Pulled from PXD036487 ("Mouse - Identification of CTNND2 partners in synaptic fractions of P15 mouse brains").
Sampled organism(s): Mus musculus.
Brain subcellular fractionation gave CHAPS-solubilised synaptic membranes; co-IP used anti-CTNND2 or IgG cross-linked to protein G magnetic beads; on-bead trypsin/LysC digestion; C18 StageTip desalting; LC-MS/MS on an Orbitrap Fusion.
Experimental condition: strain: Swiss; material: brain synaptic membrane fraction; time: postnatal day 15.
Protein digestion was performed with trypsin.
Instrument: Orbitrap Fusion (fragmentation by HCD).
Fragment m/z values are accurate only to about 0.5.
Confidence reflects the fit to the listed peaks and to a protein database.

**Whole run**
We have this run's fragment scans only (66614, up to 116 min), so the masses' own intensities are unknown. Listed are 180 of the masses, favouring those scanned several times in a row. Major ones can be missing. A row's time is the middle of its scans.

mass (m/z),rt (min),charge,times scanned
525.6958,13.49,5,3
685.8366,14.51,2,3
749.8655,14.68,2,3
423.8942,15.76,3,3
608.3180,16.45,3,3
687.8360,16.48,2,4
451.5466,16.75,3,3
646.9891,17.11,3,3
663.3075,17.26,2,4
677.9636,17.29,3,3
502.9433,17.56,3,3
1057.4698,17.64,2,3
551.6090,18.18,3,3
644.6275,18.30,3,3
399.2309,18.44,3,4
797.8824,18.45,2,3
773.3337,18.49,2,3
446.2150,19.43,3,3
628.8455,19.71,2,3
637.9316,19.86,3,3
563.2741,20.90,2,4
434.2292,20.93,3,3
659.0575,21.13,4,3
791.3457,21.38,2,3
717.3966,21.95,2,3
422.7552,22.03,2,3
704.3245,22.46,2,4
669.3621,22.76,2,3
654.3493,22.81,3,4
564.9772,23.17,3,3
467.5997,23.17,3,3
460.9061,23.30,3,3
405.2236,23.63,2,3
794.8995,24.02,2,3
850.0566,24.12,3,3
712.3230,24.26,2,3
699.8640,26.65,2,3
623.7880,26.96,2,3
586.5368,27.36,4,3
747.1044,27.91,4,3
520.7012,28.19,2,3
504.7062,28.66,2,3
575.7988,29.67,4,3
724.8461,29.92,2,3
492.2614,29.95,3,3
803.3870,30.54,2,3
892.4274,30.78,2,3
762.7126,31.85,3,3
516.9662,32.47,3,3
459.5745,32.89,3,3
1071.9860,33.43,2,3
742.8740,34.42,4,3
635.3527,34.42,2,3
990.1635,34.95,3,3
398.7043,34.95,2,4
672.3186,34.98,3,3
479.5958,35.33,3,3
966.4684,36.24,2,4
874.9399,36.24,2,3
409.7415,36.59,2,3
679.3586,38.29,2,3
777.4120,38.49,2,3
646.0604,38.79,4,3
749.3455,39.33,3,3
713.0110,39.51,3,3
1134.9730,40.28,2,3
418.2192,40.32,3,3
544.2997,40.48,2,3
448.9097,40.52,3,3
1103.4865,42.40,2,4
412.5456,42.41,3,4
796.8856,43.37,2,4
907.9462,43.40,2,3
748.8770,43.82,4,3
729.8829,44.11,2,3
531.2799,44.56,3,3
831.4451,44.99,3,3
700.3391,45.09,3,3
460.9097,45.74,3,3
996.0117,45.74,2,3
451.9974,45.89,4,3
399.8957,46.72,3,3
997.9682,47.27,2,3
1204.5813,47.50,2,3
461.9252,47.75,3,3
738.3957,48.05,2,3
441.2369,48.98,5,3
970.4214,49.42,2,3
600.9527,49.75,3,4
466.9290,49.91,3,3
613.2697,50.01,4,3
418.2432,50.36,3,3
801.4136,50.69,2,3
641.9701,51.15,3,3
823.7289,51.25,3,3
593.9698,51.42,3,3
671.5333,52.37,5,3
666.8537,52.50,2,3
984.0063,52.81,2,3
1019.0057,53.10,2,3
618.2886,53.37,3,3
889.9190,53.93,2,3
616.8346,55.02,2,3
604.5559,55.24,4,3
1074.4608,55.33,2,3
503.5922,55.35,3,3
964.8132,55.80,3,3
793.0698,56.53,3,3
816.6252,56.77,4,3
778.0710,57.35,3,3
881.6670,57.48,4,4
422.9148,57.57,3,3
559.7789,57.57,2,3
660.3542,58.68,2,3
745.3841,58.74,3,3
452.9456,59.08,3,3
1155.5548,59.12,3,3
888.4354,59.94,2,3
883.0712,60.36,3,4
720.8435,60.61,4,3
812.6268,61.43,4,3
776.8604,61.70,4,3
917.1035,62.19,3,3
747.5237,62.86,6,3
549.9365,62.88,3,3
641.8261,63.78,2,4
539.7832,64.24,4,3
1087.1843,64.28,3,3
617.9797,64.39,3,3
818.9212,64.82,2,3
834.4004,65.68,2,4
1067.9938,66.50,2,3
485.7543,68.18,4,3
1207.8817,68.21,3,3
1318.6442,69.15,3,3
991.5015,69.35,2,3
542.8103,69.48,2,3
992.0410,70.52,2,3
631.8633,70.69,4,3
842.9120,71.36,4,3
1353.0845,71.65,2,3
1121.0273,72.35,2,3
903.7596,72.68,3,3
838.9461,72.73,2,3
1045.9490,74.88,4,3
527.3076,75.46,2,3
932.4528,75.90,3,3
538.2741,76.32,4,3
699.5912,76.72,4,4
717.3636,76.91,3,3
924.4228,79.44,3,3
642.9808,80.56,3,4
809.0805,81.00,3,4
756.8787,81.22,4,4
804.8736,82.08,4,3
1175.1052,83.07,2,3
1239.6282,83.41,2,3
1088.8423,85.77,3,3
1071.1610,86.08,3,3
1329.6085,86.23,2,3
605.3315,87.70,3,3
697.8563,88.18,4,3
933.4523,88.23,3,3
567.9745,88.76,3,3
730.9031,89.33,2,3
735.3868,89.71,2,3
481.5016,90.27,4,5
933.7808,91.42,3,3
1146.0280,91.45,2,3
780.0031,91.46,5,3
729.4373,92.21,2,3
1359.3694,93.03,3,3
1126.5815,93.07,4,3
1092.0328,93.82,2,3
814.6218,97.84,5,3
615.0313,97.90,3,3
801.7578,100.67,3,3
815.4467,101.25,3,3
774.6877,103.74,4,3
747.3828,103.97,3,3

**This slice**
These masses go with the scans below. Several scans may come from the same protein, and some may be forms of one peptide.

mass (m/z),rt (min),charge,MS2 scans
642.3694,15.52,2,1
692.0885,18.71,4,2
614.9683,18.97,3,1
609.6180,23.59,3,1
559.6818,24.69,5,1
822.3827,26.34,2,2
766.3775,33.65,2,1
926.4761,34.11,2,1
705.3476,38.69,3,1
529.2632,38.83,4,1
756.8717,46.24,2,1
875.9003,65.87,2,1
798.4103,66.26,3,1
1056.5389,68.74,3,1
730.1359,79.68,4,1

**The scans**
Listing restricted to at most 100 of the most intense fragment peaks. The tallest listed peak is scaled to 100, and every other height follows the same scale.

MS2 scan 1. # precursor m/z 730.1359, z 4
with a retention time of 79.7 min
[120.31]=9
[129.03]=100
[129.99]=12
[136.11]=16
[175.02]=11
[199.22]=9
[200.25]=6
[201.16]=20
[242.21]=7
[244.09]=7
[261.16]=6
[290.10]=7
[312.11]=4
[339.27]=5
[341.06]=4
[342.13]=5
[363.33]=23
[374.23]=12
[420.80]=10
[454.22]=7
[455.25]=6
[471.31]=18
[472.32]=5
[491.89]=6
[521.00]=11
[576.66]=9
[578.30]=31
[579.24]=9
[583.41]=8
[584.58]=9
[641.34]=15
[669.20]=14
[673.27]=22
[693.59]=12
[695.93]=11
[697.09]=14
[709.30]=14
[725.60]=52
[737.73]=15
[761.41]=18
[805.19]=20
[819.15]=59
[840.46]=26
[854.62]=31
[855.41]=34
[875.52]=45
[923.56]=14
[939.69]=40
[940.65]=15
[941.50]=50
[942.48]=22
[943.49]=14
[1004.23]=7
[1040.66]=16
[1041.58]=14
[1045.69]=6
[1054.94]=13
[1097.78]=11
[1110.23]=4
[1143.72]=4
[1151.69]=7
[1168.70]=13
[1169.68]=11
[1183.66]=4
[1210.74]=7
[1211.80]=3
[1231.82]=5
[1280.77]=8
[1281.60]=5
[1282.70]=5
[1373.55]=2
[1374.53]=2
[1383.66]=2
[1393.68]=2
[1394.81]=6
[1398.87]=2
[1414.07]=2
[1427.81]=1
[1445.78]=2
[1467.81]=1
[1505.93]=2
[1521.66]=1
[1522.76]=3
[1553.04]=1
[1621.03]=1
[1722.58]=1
Suggested sequence: DLKPENLLIDHQGYIQVTDFGFAKR
Match confidence: 0.99
Peak identities: 819.15 -> b14^2 | 725.60 -> y6 | 941.50 -> y8 | 875.52 -> b15^2 | 939.69 -> b16^2 | 578.30 -> y5 | 854.62 -> y22^3 | 840.46 -> y7 | 363.33 -> y6^2 | 942.48 -> y8 13C | 201.16 -> a2 | 471.31 -> y8^2 | 1040.66 -> y9 | 136.11 -> Y immonium | 737.73 -> b13^2 | 641.34 -> y11^2 | 709.30 -> b12^2 | 923.56 -> b8 | 1168.70 -> y10 | 1054.94 -> y18^2 | 693.59 -> b18^3 | 374.23 -> y3 | 521.00 -> y9^2 | 175.02 -> y1 | 1169.68 -> y10 13C | 420.80 -> y7^2 | 576.66 -> b10^2 | 120.31 -> F immonium | 579.24 -> y5 13C | 583.41 -> b5 | 454.22 -> b4 | 1151.69 -> b10 | 261.16 -> y4^2 | 1045.69 -> y18-H2O^2 | 339.27 -> b3-H2O | 1398.87 -> b12-H2O

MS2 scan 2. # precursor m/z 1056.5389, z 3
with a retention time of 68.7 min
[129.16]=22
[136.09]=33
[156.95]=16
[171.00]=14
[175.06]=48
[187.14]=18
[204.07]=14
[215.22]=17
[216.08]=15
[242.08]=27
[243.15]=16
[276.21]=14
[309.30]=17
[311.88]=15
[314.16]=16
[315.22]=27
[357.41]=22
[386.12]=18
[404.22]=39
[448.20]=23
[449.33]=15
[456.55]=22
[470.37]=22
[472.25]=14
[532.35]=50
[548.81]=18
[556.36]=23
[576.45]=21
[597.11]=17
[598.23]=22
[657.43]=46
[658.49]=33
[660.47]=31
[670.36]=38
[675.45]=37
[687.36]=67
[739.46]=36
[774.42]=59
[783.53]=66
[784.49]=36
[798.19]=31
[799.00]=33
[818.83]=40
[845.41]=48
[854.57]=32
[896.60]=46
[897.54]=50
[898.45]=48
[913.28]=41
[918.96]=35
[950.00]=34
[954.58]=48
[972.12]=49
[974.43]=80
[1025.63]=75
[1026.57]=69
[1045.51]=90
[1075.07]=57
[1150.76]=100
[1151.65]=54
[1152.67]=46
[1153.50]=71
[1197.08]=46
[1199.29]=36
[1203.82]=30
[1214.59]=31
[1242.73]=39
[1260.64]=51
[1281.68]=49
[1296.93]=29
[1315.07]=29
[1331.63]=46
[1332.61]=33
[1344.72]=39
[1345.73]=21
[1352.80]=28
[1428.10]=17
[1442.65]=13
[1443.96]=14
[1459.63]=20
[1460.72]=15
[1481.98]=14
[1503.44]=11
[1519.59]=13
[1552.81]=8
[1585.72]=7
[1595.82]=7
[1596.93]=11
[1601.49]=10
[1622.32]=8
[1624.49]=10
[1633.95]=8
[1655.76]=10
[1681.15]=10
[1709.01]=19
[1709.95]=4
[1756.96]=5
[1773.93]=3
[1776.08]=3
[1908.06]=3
Suggested sequence: IRSIEALLEAGQAQDIQASQAEANQQQTR
Match confidence: 0.99
Peak identities: 1045.51 -> y9 | 974.43 -> y8 | 1025.63 -> b9 | 783.53 -> b7 | 774.42 -> y6 | 1260.64 -> y11 | 532.35 -> y4 | 1281.68 -> b12 | 175.06 -> y1 | 845.41 -> y7 | 954.58 -> b18^2 | 1331.63 -> y12 | 896.60 -> b8 | 404.22 -> y3 | 670.36 -> b6 | 784.49 -> b7 13C | 918.96 -> b17^2 | 136.09 -> b2^2 | 1332.61 -> y12 13C | 660.47 -> y5 | 1352.80 -> b13 | 470.37 -> b4 | 1459.63 -> y13 | 1709.01 -> b16 | 548.81 -> b10^2 | 386.12 -> y3-H2O | 1460.72 -> y13 13C | 276.21 -> y2 | 1442.65 -> y13-NH3 | 1595.82 -> b15 | 1709.95 -> b16 13C | 1908.06 -> b18

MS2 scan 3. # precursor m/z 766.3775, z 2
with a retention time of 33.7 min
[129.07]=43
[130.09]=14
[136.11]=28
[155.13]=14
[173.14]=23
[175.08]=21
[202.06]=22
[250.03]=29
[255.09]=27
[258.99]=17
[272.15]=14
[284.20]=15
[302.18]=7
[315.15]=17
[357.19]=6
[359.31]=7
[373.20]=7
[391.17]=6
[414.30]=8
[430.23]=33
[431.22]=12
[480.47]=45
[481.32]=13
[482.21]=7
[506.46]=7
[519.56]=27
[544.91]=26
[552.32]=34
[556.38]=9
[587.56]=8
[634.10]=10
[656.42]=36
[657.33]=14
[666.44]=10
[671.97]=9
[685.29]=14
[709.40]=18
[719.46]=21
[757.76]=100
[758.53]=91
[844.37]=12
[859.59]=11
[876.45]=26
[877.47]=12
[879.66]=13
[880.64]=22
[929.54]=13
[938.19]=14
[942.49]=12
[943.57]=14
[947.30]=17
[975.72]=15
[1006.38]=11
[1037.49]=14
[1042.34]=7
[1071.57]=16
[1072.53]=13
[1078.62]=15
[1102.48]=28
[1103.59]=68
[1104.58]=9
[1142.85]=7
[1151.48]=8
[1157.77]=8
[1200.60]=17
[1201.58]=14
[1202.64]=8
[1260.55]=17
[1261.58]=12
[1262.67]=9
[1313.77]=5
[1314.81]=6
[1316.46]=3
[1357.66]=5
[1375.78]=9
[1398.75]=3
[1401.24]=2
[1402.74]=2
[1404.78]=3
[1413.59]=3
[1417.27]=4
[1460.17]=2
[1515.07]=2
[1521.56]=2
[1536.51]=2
Suggested sequence: NSLEEFRPEASPR
Match confidence: 0.99
Peak identities: 757.76 -> p-H2O^2 | 480.47 -> y8^2 | 656.42 -> y6 | 430.23 -> y4 | 1102.48 -> b9 | 255.09 -> y2-NH3 | 544.91 -> y9^2 | 876.45 -> b7 | 202.06 -> b2 | 175.08 -> y1 | 709.40 -> y12^2 | 1260.55 -> b11 | 315.15 -> b3 | 272.15 -> y2 | 657.33 -> y6 13C | 431.22 -> y4 13C | 1261.58 -> b11 13C | 877.47 -> b7 13C | 942.49 -> y8-NH3 | 359.31 -> y3 | 1357.66 -> b12 | 1313.77 -> y11-NH3

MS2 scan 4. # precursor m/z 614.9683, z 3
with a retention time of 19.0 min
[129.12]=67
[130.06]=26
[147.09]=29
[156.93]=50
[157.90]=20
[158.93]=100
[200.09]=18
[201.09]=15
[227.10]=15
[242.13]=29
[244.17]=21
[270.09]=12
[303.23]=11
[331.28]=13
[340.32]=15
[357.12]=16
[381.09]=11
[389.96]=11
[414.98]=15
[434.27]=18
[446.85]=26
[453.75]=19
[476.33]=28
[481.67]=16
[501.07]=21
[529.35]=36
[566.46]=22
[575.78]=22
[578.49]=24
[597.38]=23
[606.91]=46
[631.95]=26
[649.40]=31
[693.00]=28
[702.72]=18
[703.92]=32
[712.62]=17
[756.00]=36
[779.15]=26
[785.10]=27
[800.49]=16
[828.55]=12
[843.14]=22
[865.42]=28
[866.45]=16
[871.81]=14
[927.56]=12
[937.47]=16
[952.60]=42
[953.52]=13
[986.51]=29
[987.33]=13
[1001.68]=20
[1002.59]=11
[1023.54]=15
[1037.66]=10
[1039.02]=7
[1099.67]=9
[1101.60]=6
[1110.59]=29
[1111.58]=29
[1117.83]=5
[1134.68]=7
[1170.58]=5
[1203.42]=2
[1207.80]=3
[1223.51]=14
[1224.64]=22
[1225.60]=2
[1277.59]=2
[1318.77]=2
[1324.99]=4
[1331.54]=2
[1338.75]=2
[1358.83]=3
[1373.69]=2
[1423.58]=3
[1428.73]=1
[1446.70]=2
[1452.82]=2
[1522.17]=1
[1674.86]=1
Suggested sequence: TGSSSSILSASSESSEKAK
Match confidence: 0.99
Peak identities: 158.93 -> b2 | 129.12 -> y1-H2O | 952.60 -> y9 | 756.00 -> y15^2 | 649.40 -> y6 | 1110.59 -> y11 | 147.09 -> y1 | 865.42 -> y8 | 843.14 -> y17^2 | 200.09 -> y2-H2O | 712.62 -> y14^2 | 866.45 -> y8 13C | 1023.54 -> y10 | 871.81 -> y18^2 | 1223.51 -> y12 | 953.52 -> y9 13C | 389.96 -> y7^2 | 1423.58 -> y14

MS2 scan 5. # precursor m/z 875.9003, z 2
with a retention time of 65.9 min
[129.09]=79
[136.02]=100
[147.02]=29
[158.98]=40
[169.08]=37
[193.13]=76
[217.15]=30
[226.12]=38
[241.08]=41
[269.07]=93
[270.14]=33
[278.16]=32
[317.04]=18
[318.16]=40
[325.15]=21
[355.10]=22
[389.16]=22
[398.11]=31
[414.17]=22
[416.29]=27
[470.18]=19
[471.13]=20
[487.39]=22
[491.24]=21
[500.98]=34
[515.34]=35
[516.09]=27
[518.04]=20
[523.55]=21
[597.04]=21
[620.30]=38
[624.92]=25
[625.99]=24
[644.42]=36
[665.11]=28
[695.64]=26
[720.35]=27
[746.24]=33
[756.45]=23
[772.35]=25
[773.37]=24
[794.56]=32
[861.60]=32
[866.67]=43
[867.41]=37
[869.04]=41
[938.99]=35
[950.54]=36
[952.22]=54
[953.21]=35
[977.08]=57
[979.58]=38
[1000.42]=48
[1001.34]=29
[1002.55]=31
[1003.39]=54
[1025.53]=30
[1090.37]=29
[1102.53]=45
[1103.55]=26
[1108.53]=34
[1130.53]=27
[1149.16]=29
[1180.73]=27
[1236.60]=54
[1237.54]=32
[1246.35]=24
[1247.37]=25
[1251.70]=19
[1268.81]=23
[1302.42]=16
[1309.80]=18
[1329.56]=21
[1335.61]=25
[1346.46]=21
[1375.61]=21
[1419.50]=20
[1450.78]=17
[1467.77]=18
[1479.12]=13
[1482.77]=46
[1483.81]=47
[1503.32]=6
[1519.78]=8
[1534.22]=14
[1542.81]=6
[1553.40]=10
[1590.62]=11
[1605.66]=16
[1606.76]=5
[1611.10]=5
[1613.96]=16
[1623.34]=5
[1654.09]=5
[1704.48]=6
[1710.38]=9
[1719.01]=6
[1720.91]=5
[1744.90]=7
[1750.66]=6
Suggested sequence: HMFVEQIDMDQVMK
Match confidence: 0.99
Peak identities: 269.07 -> b2 | 129.09 -> y1-H2O | 1236.60 -> y10 | 1000.42 -> b8 | 1483.81 -> y12 13C | 1482.77 -> y12 | 241.08 -> a2 | 620.30 -> y5 | 979.58 -> y8 | 644.42 -> b5 | 515.34 -> b4 | 500.98 -> b8^2 | 278.16 -> y2 | 1237.54 -> y10 13C | 398.11 -> b3-H2O | 147.02 -> y1 | 1001.34 -> b8 13C | 416.29 -> b3 | 1335.61 -> y11 | 772.35 -> b6 | 1246.35 -> b10 | 487.39 -> a4 or y4-H2O | 1613.96 -> y13

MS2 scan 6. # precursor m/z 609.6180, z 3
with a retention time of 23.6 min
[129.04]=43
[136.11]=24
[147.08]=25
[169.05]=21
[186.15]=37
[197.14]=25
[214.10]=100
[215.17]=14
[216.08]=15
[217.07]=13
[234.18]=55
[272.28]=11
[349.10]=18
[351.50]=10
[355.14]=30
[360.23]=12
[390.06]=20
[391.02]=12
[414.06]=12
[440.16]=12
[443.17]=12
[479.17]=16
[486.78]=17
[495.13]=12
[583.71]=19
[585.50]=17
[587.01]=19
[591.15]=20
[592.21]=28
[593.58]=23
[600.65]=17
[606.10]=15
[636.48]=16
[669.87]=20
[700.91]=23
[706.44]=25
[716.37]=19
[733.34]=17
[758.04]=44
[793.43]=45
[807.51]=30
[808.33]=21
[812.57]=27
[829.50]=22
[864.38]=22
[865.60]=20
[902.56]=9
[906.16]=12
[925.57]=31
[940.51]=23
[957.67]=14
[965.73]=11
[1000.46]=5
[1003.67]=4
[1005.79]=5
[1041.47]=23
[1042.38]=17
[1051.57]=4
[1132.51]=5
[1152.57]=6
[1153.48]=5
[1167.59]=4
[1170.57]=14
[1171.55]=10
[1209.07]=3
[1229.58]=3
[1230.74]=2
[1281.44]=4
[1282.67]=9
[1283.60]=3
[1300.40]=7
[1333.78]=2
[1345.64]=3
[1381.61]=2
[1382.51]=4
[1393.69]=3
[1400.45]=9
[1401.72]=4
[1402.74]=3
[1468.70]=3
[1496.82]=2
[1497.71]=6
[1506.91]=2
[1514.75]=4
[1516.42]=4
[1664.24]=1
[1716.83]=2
Suggested sequence: VNVNTEETFSDNKDSK
Match confidence: 0.99
Peak identities: 214.10 -> b2 | 234.18 -> y2 | 793.43 -> y7 | 758.04 -> y13^2 | 129.04 -> y1-H2O | 186.15 -> a2 | 807.51 -> y14^2 | 706.44 -> y6 | 147.08 -> y1 | 197.14 -> b2-NH3 | 700.91 -> y12^2 | 1041.47 -> y9 | 940.51 -> y8 | 864.38 -> y15^2 | 349.10 -> y3 | 1042.38 -> y9 13C | 216.08 -> y2-H2O | 1170.57 -> y10 | 1171.55 -> y10 13C | 1497.71 -> y13-NH3 | 1152.57 -> y10-H2O | 1153.48 -> y10-H2O 13C | 1514.75 -> y13

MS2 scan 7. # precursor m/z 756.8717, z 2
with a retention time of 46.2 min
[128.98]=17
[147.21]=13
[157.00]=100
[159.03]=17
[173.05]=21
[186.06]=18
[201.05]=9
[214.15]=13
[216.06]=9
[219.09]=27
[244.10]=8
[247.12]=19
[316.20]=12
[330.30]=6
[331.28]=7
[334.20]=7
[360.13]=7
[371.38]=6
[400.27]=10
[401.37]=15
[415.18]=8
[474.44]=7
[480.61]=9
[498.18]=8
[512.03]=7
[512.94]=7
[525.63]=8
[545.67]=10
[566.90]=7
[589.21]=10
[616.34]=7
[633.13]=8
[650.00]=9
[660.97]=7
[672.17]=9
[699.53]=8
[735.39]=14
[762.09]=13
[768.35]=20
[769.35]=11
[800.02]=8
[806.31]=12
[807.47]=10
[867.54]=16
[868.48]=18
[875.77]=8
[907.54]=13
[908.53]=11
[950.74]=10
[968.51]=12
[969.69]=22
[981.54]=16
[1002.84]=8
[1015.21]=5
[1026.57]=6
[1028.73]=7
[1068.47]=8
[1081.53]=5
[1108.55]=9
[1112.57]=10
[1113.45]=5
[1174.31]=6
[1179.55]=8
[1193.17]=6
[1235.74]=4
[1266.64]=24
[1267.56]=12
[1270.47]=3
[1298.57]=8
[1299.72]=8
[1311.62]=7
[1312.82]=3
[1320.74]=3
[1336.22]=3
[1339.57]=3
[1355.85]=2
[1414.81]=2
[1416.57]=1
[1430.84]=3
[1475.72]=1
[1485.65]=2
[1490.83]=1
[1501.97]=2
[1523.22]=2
Suggested sequence: VFSANSTAACTELAK
Match confidence: 0.99
Peak identities: 157.00 -> y3-H2O^2 | 219.09 -> a2 | 1266.64 -> y13 | 247.12 -> b2 | 128.98 -> y1-H2O | 735.39 -> y7 | 907.54 -> y9 | 147.21 -> y1 | 806.31 -> y8 | 1267.56 -> y13 13C | 316.20 -> b3-H2O | 589.21 -> b6-NH3 | 201.05 -> y2-NH3 | 1108.55 -> y11 | 1179.55 -> y12 | 334.20 -> b3 | 331.28 -> y3

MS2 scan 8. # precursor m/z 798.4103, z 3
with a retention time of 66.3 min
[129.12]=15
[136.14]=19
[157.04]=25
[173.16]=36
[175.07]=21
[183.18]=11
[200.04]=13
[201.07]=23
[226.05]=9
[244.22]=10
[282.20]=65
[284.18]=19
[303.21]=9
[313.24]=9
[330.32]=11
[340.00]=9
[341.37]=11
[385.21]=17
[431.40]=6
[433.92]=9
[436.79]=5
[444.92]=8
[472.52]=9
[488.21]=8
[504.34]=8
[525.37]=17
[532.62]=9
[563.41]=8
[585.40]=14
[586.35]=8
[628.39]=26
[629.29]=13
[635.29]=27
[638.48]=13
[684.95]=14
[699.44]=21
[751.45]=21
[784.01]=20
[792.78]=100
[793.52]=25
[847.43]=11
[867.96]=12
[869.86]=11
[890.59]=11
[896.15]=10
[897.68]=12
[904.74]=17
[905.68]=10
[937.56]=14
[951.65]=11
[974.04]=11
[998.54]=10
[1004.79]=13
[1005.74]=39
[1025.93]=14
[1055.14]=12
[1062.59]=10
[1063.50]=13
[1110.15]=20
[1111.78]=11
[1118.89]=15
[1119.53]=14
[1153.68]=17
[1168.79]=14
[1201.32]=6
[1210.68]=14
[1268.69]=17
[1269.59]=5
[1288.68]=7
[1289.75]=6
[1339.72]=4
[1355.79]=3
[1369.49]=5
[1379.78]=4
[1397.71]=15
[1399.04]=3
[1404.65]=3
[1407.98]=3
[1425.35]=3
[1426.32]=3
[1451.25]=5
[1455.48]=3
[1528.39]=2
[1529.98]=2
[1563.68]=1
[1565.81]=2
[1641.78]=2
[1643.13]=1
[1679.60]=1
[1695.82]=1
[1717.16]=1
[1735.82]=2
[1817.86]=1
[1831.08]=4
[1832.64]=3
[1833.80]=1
Suggested sequence: RIDSLPLTENFSLQTDMTRR
Match confidence: 0.99
Peak identities: 792.78 -> p-H2O^3 | 282.20 -> y4^2 | 157.04 -> y1-H2O | 175.07 -> y1 | 1110.15 -> b19^2 or y19-H2O^2 | 385.21 -> b3 | 1268.69 -> b11-H2O | 129.12 -> a1 | 1118.89 -> y19^2 | 585.40 -> b5 | 684.95 -> y11^2 | 847.43 -> y14-H2O^2 | 1062.59 -> y18^2 | 313.24 -> y2-H2O | 340.00 -> y5^2 | 563.41 -> y4 | 1269.59 -> b11-H2O 13C | 1831.08 -> b16 | 1355.79 -> b12-H2O

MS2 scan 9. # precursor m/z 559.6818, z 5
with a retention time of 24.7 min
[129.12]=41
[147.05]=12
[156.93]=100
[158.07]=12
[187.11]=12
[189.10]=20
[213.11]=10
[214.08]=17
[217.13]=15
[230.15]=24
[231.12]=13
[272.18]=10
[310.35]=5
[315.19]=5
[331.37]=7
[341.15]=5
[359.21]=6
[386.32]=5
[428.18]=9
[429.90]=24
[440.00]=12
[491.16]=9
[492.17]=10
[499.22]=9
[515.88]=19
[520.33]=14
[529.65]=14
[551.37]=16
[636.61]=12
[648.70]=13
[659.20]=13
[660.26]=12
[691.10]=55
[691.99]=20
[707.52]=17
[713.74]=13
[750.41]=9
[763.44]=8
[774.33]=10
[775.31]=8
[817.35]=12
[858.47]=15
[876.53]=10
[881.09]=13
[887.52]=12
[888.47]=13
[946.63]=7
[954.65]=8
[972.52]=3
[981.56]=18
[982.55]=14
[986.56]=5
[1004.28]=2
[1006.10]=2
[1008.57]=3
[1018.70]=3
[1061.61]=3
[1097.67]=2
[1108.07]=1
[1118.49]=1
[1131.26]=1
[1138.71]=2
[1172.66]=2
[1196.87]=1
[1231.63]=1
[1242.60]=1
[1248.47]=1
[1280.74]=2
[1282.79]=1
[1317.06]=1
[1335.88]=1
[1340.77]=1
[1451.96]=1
Suggested sequence: VNVNTEETFSDNKDSKKPSLQTNAK
Match confidence: 0.99
Peak identities: 156.93 -> b3^2 | 129.12 -> y1-H2O | 429.90 -> y8^2 | 214.08 -> b2 | 858.47 -> y8 | 217.13 -> y4^2 | 520.33 -> y14^3 | 881.09 -> y16^2 | 659.20 -> y12^2 | 147.05 -> y1 | 887.52 -> b8 | 954.65 -> y17^2 | 315.19 -> y3-NH3 | 986.56 -> y9 | 1008.57 -> b18-H2O^2 | 1097.67 -> y10-NH3

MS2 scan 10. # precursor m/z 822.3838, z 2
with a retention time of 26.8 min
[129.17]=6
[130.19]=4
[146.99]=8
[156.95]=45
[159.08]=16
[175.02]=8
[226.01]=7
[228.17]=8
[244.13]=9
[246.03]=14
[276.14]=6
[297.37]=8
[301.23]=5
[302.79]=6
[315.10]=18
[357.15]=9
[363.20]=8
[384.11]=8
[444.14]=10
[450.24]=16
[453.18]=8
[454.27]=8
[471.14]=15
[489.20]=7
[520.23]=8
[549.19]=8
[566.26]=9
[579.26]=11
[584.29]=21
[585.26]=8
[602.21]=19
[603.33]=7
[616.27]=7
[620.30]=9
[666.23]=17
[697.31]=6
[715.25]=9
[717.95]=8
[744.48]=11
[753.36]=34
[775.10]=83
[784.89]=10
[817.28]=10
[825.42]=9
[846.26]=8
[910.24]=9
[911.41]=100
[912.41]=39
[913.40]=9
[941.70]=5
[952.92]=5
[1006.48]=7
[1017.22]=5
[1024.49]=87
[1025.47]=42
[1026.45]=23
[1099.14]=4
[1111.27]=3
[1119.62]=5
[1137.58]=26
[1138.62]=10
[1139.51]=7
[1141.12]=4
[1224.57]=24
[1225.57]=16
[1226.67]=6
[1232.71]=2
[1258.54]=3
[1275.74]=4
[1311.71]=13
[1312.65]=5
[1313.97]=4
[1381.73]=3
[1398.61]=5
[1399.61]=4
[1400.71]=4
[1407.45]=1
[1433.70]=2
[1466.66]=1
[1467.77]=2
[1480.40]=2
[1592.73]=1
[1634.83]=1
Compared with scan 4, this peptide measures about 199.13 Da lighter. Shared peaks include that scan's b2 and y1. Moved by the same mass: scan 4's y6 to 450.24 (y4 here), y8 to 666.23 (y6 here), y9 to 753.36 (y7 here), y11 to 911.41 (y9 here), y12 to 1024.49 (y10 here).
Suggested sequence: TGSSSSILSASSESSEK
Match confidence: 0.99
Peak identities: 911.41 -> y9 | 1024.49 -> y10 | 1025.47 -> y10 13C | 912.41 -> y9 13C | 753.36 -> y7 | 1137.58 -> y11 | 1224.57 -> y12 | 602.21 -> b7-H2O | 315.10 -> b4-H2O | 666.23 -> y6 | 1225.57 -> y12 13C | 450.24 -> y4 | 159.08 -> b2 | 246.03 -> b3 | 1311.71 -> y13 | 579.26 -> y5 | 1138.62 -> y11 13C | 620.30 -> b7 | 363.20 -> y3 | 146.99 -> y1 | 228.17 -> b3-H2O | 489.20 -> b6-H2O | 1006.48 -> y10-H2O | 603.33 -> b7-H2O 13C | 129.17 -> y1-H2O | 276.14 -> y2 | 1119.62 -> y11-H2O | 1312.65 -> y13 13C | 1398.61 -> y14 | 1399.61 -> y14 13C | 1381.73 -> y14-NH3 | 1467.77 -> y15-H2O

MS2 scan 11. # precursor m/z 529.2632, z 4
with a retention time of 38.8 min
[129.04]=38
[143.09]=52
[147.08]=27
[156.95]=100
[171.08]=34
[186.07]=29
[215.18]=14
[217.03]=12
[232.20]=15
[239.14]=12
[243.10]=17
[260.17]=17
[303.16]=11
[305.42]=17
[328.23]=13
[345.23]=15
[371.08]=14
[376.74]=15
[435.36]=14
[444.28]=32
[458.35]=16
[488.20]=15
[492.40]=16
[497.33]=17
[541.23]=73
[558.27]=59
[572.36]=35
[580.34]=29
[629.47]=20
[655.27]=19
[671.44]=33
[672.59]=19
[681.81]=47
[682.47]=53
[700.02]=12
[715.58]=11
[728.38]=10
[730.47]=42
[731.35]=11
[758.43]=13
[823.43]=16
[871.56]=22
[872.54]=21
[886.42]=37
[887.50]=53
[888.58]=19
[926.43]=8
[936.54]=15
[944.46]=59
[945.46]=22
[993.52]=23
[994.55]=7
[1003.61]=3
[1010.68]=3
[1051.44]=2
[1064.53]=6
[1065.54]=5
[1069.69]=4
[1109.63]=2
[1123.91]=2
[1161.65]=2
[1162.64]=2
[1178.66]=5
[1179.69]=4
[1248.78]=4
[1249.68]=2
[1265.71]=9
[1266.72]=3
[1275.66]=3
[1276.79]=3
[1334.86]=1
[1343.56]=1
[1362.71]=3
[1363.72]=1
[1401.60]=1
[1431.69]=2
Suggested sequence: KWENPPPSNAGLEDFERK
Match confidence: 0.99
Peak identities: 541.23 -> b4-NH3 | 558.27 -> b4 | 681.81 -> y12^2 | 730.47 -> y13^2 | 129.04 -> y1-H2O | 444.28 -> b3 | 147.08 -> y1 | 993.52 -> y8 | 655.27 -> b5 | 497.33 -> y8^2 | 823.43 -> y6 | 936.54 -> y7 or b8 | 376.74 -> b6^2 | 328.23 -> b5^2 | 303.16 -> y2 | 1265.71 -> y11 | 994.55 -> y8 13C | 1064.53 -> y9 | 1065.54 -> y9 13C | 1266.72 -> y11 13C | 1362.71 -> y12 | 1363.72 -> y12 13C

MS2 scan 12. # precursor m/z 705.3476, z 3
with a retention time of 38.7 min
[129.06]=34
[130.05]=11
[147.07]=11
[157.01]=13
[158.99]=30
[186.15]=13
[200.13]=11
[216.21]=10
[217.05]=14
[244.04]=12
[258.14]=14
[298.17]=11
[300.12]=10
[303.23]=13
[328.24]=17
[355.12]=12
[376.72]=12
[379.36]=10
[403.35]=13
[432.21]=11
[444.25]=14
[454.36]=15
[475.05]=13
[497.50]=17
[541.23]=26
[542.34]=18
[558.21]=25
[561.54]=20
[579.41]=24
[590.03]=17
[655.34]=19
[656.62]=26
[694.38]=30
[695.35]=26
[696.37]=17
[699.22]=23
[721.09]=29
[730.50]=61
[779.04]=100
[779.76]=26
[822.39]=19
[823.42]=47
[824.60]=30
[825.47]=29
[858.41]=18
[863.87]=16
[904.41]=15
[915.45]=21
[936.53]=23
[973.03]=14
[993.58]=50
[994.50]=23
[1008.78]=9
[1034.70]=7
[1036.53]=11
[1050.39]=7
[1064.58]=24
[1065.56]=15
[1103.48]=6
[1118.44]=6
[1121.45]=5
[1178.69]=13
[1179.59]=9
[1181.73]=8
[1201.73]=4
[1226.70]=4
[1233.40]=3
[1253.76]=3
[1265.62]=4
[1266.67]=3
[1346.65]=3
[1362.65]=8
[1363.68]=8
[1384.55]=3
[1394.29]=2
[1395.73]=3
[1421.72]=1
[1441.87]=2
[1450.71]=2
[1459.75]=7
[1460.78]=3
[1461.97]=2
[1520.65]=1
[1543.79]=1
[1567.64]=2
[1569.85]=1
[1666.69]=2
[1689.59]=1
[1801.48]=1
The same neutral mass as scan 11, in a different charge state and at about the same time. Shared peaks include scan 11's y2, y6, y8, y8^2, y9, y11, y12 and y13^2.
Suggested sequence: KWENPPPSNAGLEDFERK
Match confidence: 0.99
Peak identities: 779.04 -> y14^2 | 730.50 -> y13^2 | 993.58 -> y8 | 823.42 -> y6 | 129.06 -> y1-H2O | 158.99 -> W immonium | 824.60 -> y6 13C | 694.38 -> y5 | 541.23 -> b4-NH3 | 558.21 -> b4 | 579.41 -> y4 | 1064.58 -> y9 | 994.50 -> y8 13C | 936.53 -> y7 or b8 | 561.54 -> b10^2 | 655.34 -> b5 | 497.50 -> y8^2 | 590.03 -> y10^2 or b11^2 | 328.24 -> b5^2 | 1065.56 -> y9 13C | 444.25 -> b3 | 1178.69 -> y10 or b11 | 303.23 -> y2 | 376.72 -> b6^2 | 432.21 -> y3 | 298.17 -> b2-NH3 | 147.07 -> y1 | 1363.68 -> y12 13C | 1362.65 -> y12 | 1050.39 -> b9 | 1459.75 -> y13 | 1103.48 -> b10-H2O | 1121.45 -> b10 | 1265.62 -> y11 | 1266.67 -> y11 13C | 1460.78 -> y13 13C | 1441.87 -> y13-H2O

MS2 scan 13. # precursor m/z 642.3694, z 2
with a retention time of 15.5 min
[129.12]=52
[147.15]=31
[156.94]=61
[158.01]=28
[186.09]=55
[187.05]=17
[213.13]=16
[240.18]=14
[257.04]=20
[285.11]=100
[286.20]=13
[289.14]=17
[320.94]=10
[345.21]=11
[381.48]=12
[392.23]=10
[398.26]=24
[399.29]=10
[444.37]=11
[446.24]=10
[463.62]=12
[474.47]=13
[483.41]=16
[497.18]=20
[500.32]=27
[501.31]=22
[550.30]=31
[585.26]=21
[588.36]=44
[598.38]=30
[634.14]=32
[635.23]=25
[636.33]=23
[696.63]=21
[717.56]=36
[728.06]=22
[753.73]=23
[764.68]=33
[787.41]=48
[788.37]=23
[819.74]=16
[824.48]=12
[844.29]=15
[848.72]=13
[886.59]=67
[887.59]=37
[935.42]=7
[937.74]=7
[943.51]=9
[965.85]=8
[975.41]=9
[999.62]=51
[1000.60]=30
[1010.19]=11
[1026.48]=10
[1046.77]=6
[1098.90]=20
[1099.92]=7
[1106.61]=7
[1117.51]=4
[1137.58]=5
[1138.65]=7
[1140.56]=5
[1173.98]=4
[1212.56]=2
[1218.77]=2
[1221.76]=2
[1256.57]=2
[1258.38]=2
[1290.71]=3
Suggested sequence: NAVIVAKSPDAAK
Match confidence: 0.99
Peak identities: 285.11 -> b3 | 886.59 -> y9 | 186.09 -> b2 | 129.12 -> y1-H2O | 999.62 -> y10 | 787.41 -> y8 | 588.36 -> y6 | 887.59 -> y9 13C | 147.15 -> y1 | 550.30 -> y11^2 or b6-H2O | 1000.60 -> y10 13C | 500.32 -> y10^2 | 398.26 -> b4 | 788.37 -> y8 13C | 501.31 -> y5 | 289.14 -> y3 | 392.23 -> b8^2 | 1137.58 -> b12

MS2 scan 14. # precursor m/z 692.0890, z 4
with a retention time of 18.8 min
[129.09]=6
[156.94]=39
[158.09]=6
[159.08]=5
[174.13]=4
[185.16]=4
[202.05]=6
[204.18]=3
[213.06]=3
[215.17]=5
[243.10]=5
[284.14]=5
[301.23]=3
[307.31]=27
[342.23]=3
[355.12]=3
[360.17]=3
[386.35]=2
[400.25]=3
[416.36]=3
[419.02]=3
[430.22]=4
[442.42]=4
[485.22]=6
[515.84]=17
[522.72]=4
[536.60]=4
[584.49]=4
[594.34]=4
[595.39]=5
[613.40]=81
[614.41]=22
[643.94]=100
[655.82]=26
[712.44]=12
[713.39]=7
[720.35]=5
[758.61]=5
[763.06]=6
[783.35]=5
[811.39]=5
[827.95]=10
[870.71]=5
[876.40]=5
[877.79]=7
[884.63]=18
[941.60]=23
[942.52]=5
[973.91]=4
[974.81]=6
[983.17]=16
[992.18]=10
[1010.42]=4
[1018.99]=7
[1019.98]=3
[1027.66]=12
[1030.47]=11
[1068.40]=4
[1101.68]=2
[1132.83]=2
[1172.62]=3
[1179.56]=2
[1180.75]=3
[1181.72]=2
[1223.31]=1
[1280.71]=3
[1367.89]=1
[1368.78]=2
Suggested sequence: NSSAQSTKPEHLSPSSENTAVPPSNAK
Match confidence: 0.90
Peak identities: 613.40 -> y6 | 307.31 -> y6^2 | 655.82 -> b19-H2O^3 | 941.60 -> b18^2 | 614.41 -> y6 13C | 884.63 -> y9 or b17^2 | 515.84 -> b10^2 | 983.17 -> b19-H2O^2 | 1027.66 -> b20^2 | 712.44 -> y7 | 1030.47 -> b10 | 992.18 -> b19^2 | 713.39 -> y7 13C | 202.05 -> b2 | 129.09 -> y1-H2O | 595.39 -> y6-H2O | 185.16 -> b2-NH3 | 174.13 -> a2 | 342.23 -> b4-H2O | 360.17 -> b4 | 1280.71 -> b12

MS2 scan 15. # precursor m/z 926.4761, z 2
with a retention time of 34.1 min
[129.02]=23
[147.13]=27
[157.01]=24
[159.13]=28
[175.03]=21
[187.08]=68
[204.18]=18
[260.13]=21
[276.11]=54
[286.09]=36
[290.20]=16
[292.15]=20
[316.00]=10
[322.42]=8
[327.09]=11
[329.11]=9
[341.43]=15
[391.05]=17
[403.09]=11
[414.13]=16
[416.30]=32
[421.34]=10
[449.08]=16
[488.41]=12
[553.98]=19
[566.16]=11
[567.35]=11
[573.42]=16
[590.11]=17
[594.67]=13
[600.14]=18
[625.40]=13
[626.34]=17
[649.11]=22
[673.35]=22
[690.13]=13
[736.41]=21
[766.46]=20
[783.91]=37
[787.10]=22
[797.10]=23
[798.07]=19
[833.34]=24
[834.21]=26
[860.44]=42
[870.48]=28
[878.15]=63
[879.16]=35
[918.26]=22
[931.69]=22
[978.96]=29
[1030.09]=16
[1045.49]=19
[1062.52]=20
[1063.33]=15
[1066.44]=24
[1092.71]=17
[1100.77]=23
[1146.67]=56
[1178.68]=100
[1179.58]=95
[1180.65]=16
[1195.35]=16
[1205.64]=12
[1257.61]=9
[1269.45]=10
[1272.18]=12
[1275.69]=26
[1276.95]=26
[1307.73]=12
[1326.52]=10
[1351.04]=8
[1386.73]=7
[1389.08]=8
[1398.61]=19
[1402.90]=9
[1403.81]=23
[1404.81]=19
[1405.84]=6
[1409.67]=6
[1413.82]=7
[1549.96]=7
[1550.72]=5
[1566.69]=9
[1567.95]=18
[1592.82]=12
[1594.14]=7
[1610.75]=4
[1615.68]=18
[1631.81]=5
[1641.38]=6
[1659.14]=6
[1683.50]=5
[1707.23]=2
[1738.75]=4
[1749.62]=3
Suggested sequence: SVVYQETNGETRVEIK
Match confidence: 0.99
Peak identities: 187.08 -> b2 | 1146.67 -> y10 | 783.91 -> y13^2 | 286.09 -> b3 | 159.13 -> a2 | 147.13 -> y1 | 1275.69 -> y11 | 797.10 -> b14^2 | 1403.81 -> y12 | 931.69 -> y8 | 260.13 -> y2 | 1404.81 -> y12 13C | 1045.49 -> y9 | 1592.82 -> b14 | 488.41 -> y4 | 421.34 -> a4 | 1566.69 -> y13 | 1386.73 -> y12-NH3

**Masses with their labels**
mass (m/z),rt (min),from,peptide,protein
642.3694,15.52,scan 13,NAVIVAKSPDAAK,Prpsap1
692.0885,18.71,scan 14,NSSAQSTKPEHLSPSSENTAVPPSNAK,Apc
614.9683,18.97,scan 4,TGSSSSILSASSESSEKAK,Apc
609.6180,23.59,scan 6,VNVNTEETFSDNKDSK,Apc
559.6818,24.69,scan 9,VNVNTEETFSDNKDSKKPSLQTNAK,Apc
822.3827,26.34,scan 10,TGSSSSILSASSESSEK,Apc
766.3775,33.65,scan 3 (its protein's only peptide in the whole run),NSLEEFRPEASPR,Tmcc3 (rests on one peptide)
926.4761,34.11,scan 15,SVVYQETNGETRVEIK,Prpsap1
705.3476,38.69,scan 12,KWENPPPSNAGLEDFERK,Prkacb
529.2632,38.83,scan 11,KWENPPPSNAGLEDFERK,Prkacb
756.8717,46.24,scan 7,VFSANSTAACTELAK,Prpsap1
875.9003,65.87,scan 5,HMFVEQIDMDQVMK,Abhd3
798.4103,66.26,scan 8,RIDSLPLTENFSLQTDMTRR,Apc
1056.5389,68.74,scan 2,IRSIEALLEAGQAQDIQASQAEANQQQTR,a variant or close relative of Rrbp1
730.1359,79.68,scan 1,DLKPENLLIDHQGYIQVTDFGFAKR,Prkacb

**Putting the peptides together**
- Scans 1, 11 and 12: 2 peptides of cAMP-dependent protein kinase catalytic subunit beta (Prkacb, P68181). These scans cover residues 30-47 and 167-191 of its 351 residues.
- Scans 4, 6, 8, 9, 10 and 14: 6 peptides of Adenomatous polyposis coli protein (Apc, Q61315). These scans cover residues 166-185, 1199-1225, 1795-1819 and 2567-2585 of its 2845 residues.
- Scans 7, 13 and 15: 3 peptides of Phosphoribosyl pyrophosphate synthase-associated protein 1 (Prpsap1, Q9D0M1). These scans cover residues 10-24, 37-52 and 170-182 of its 356 residues.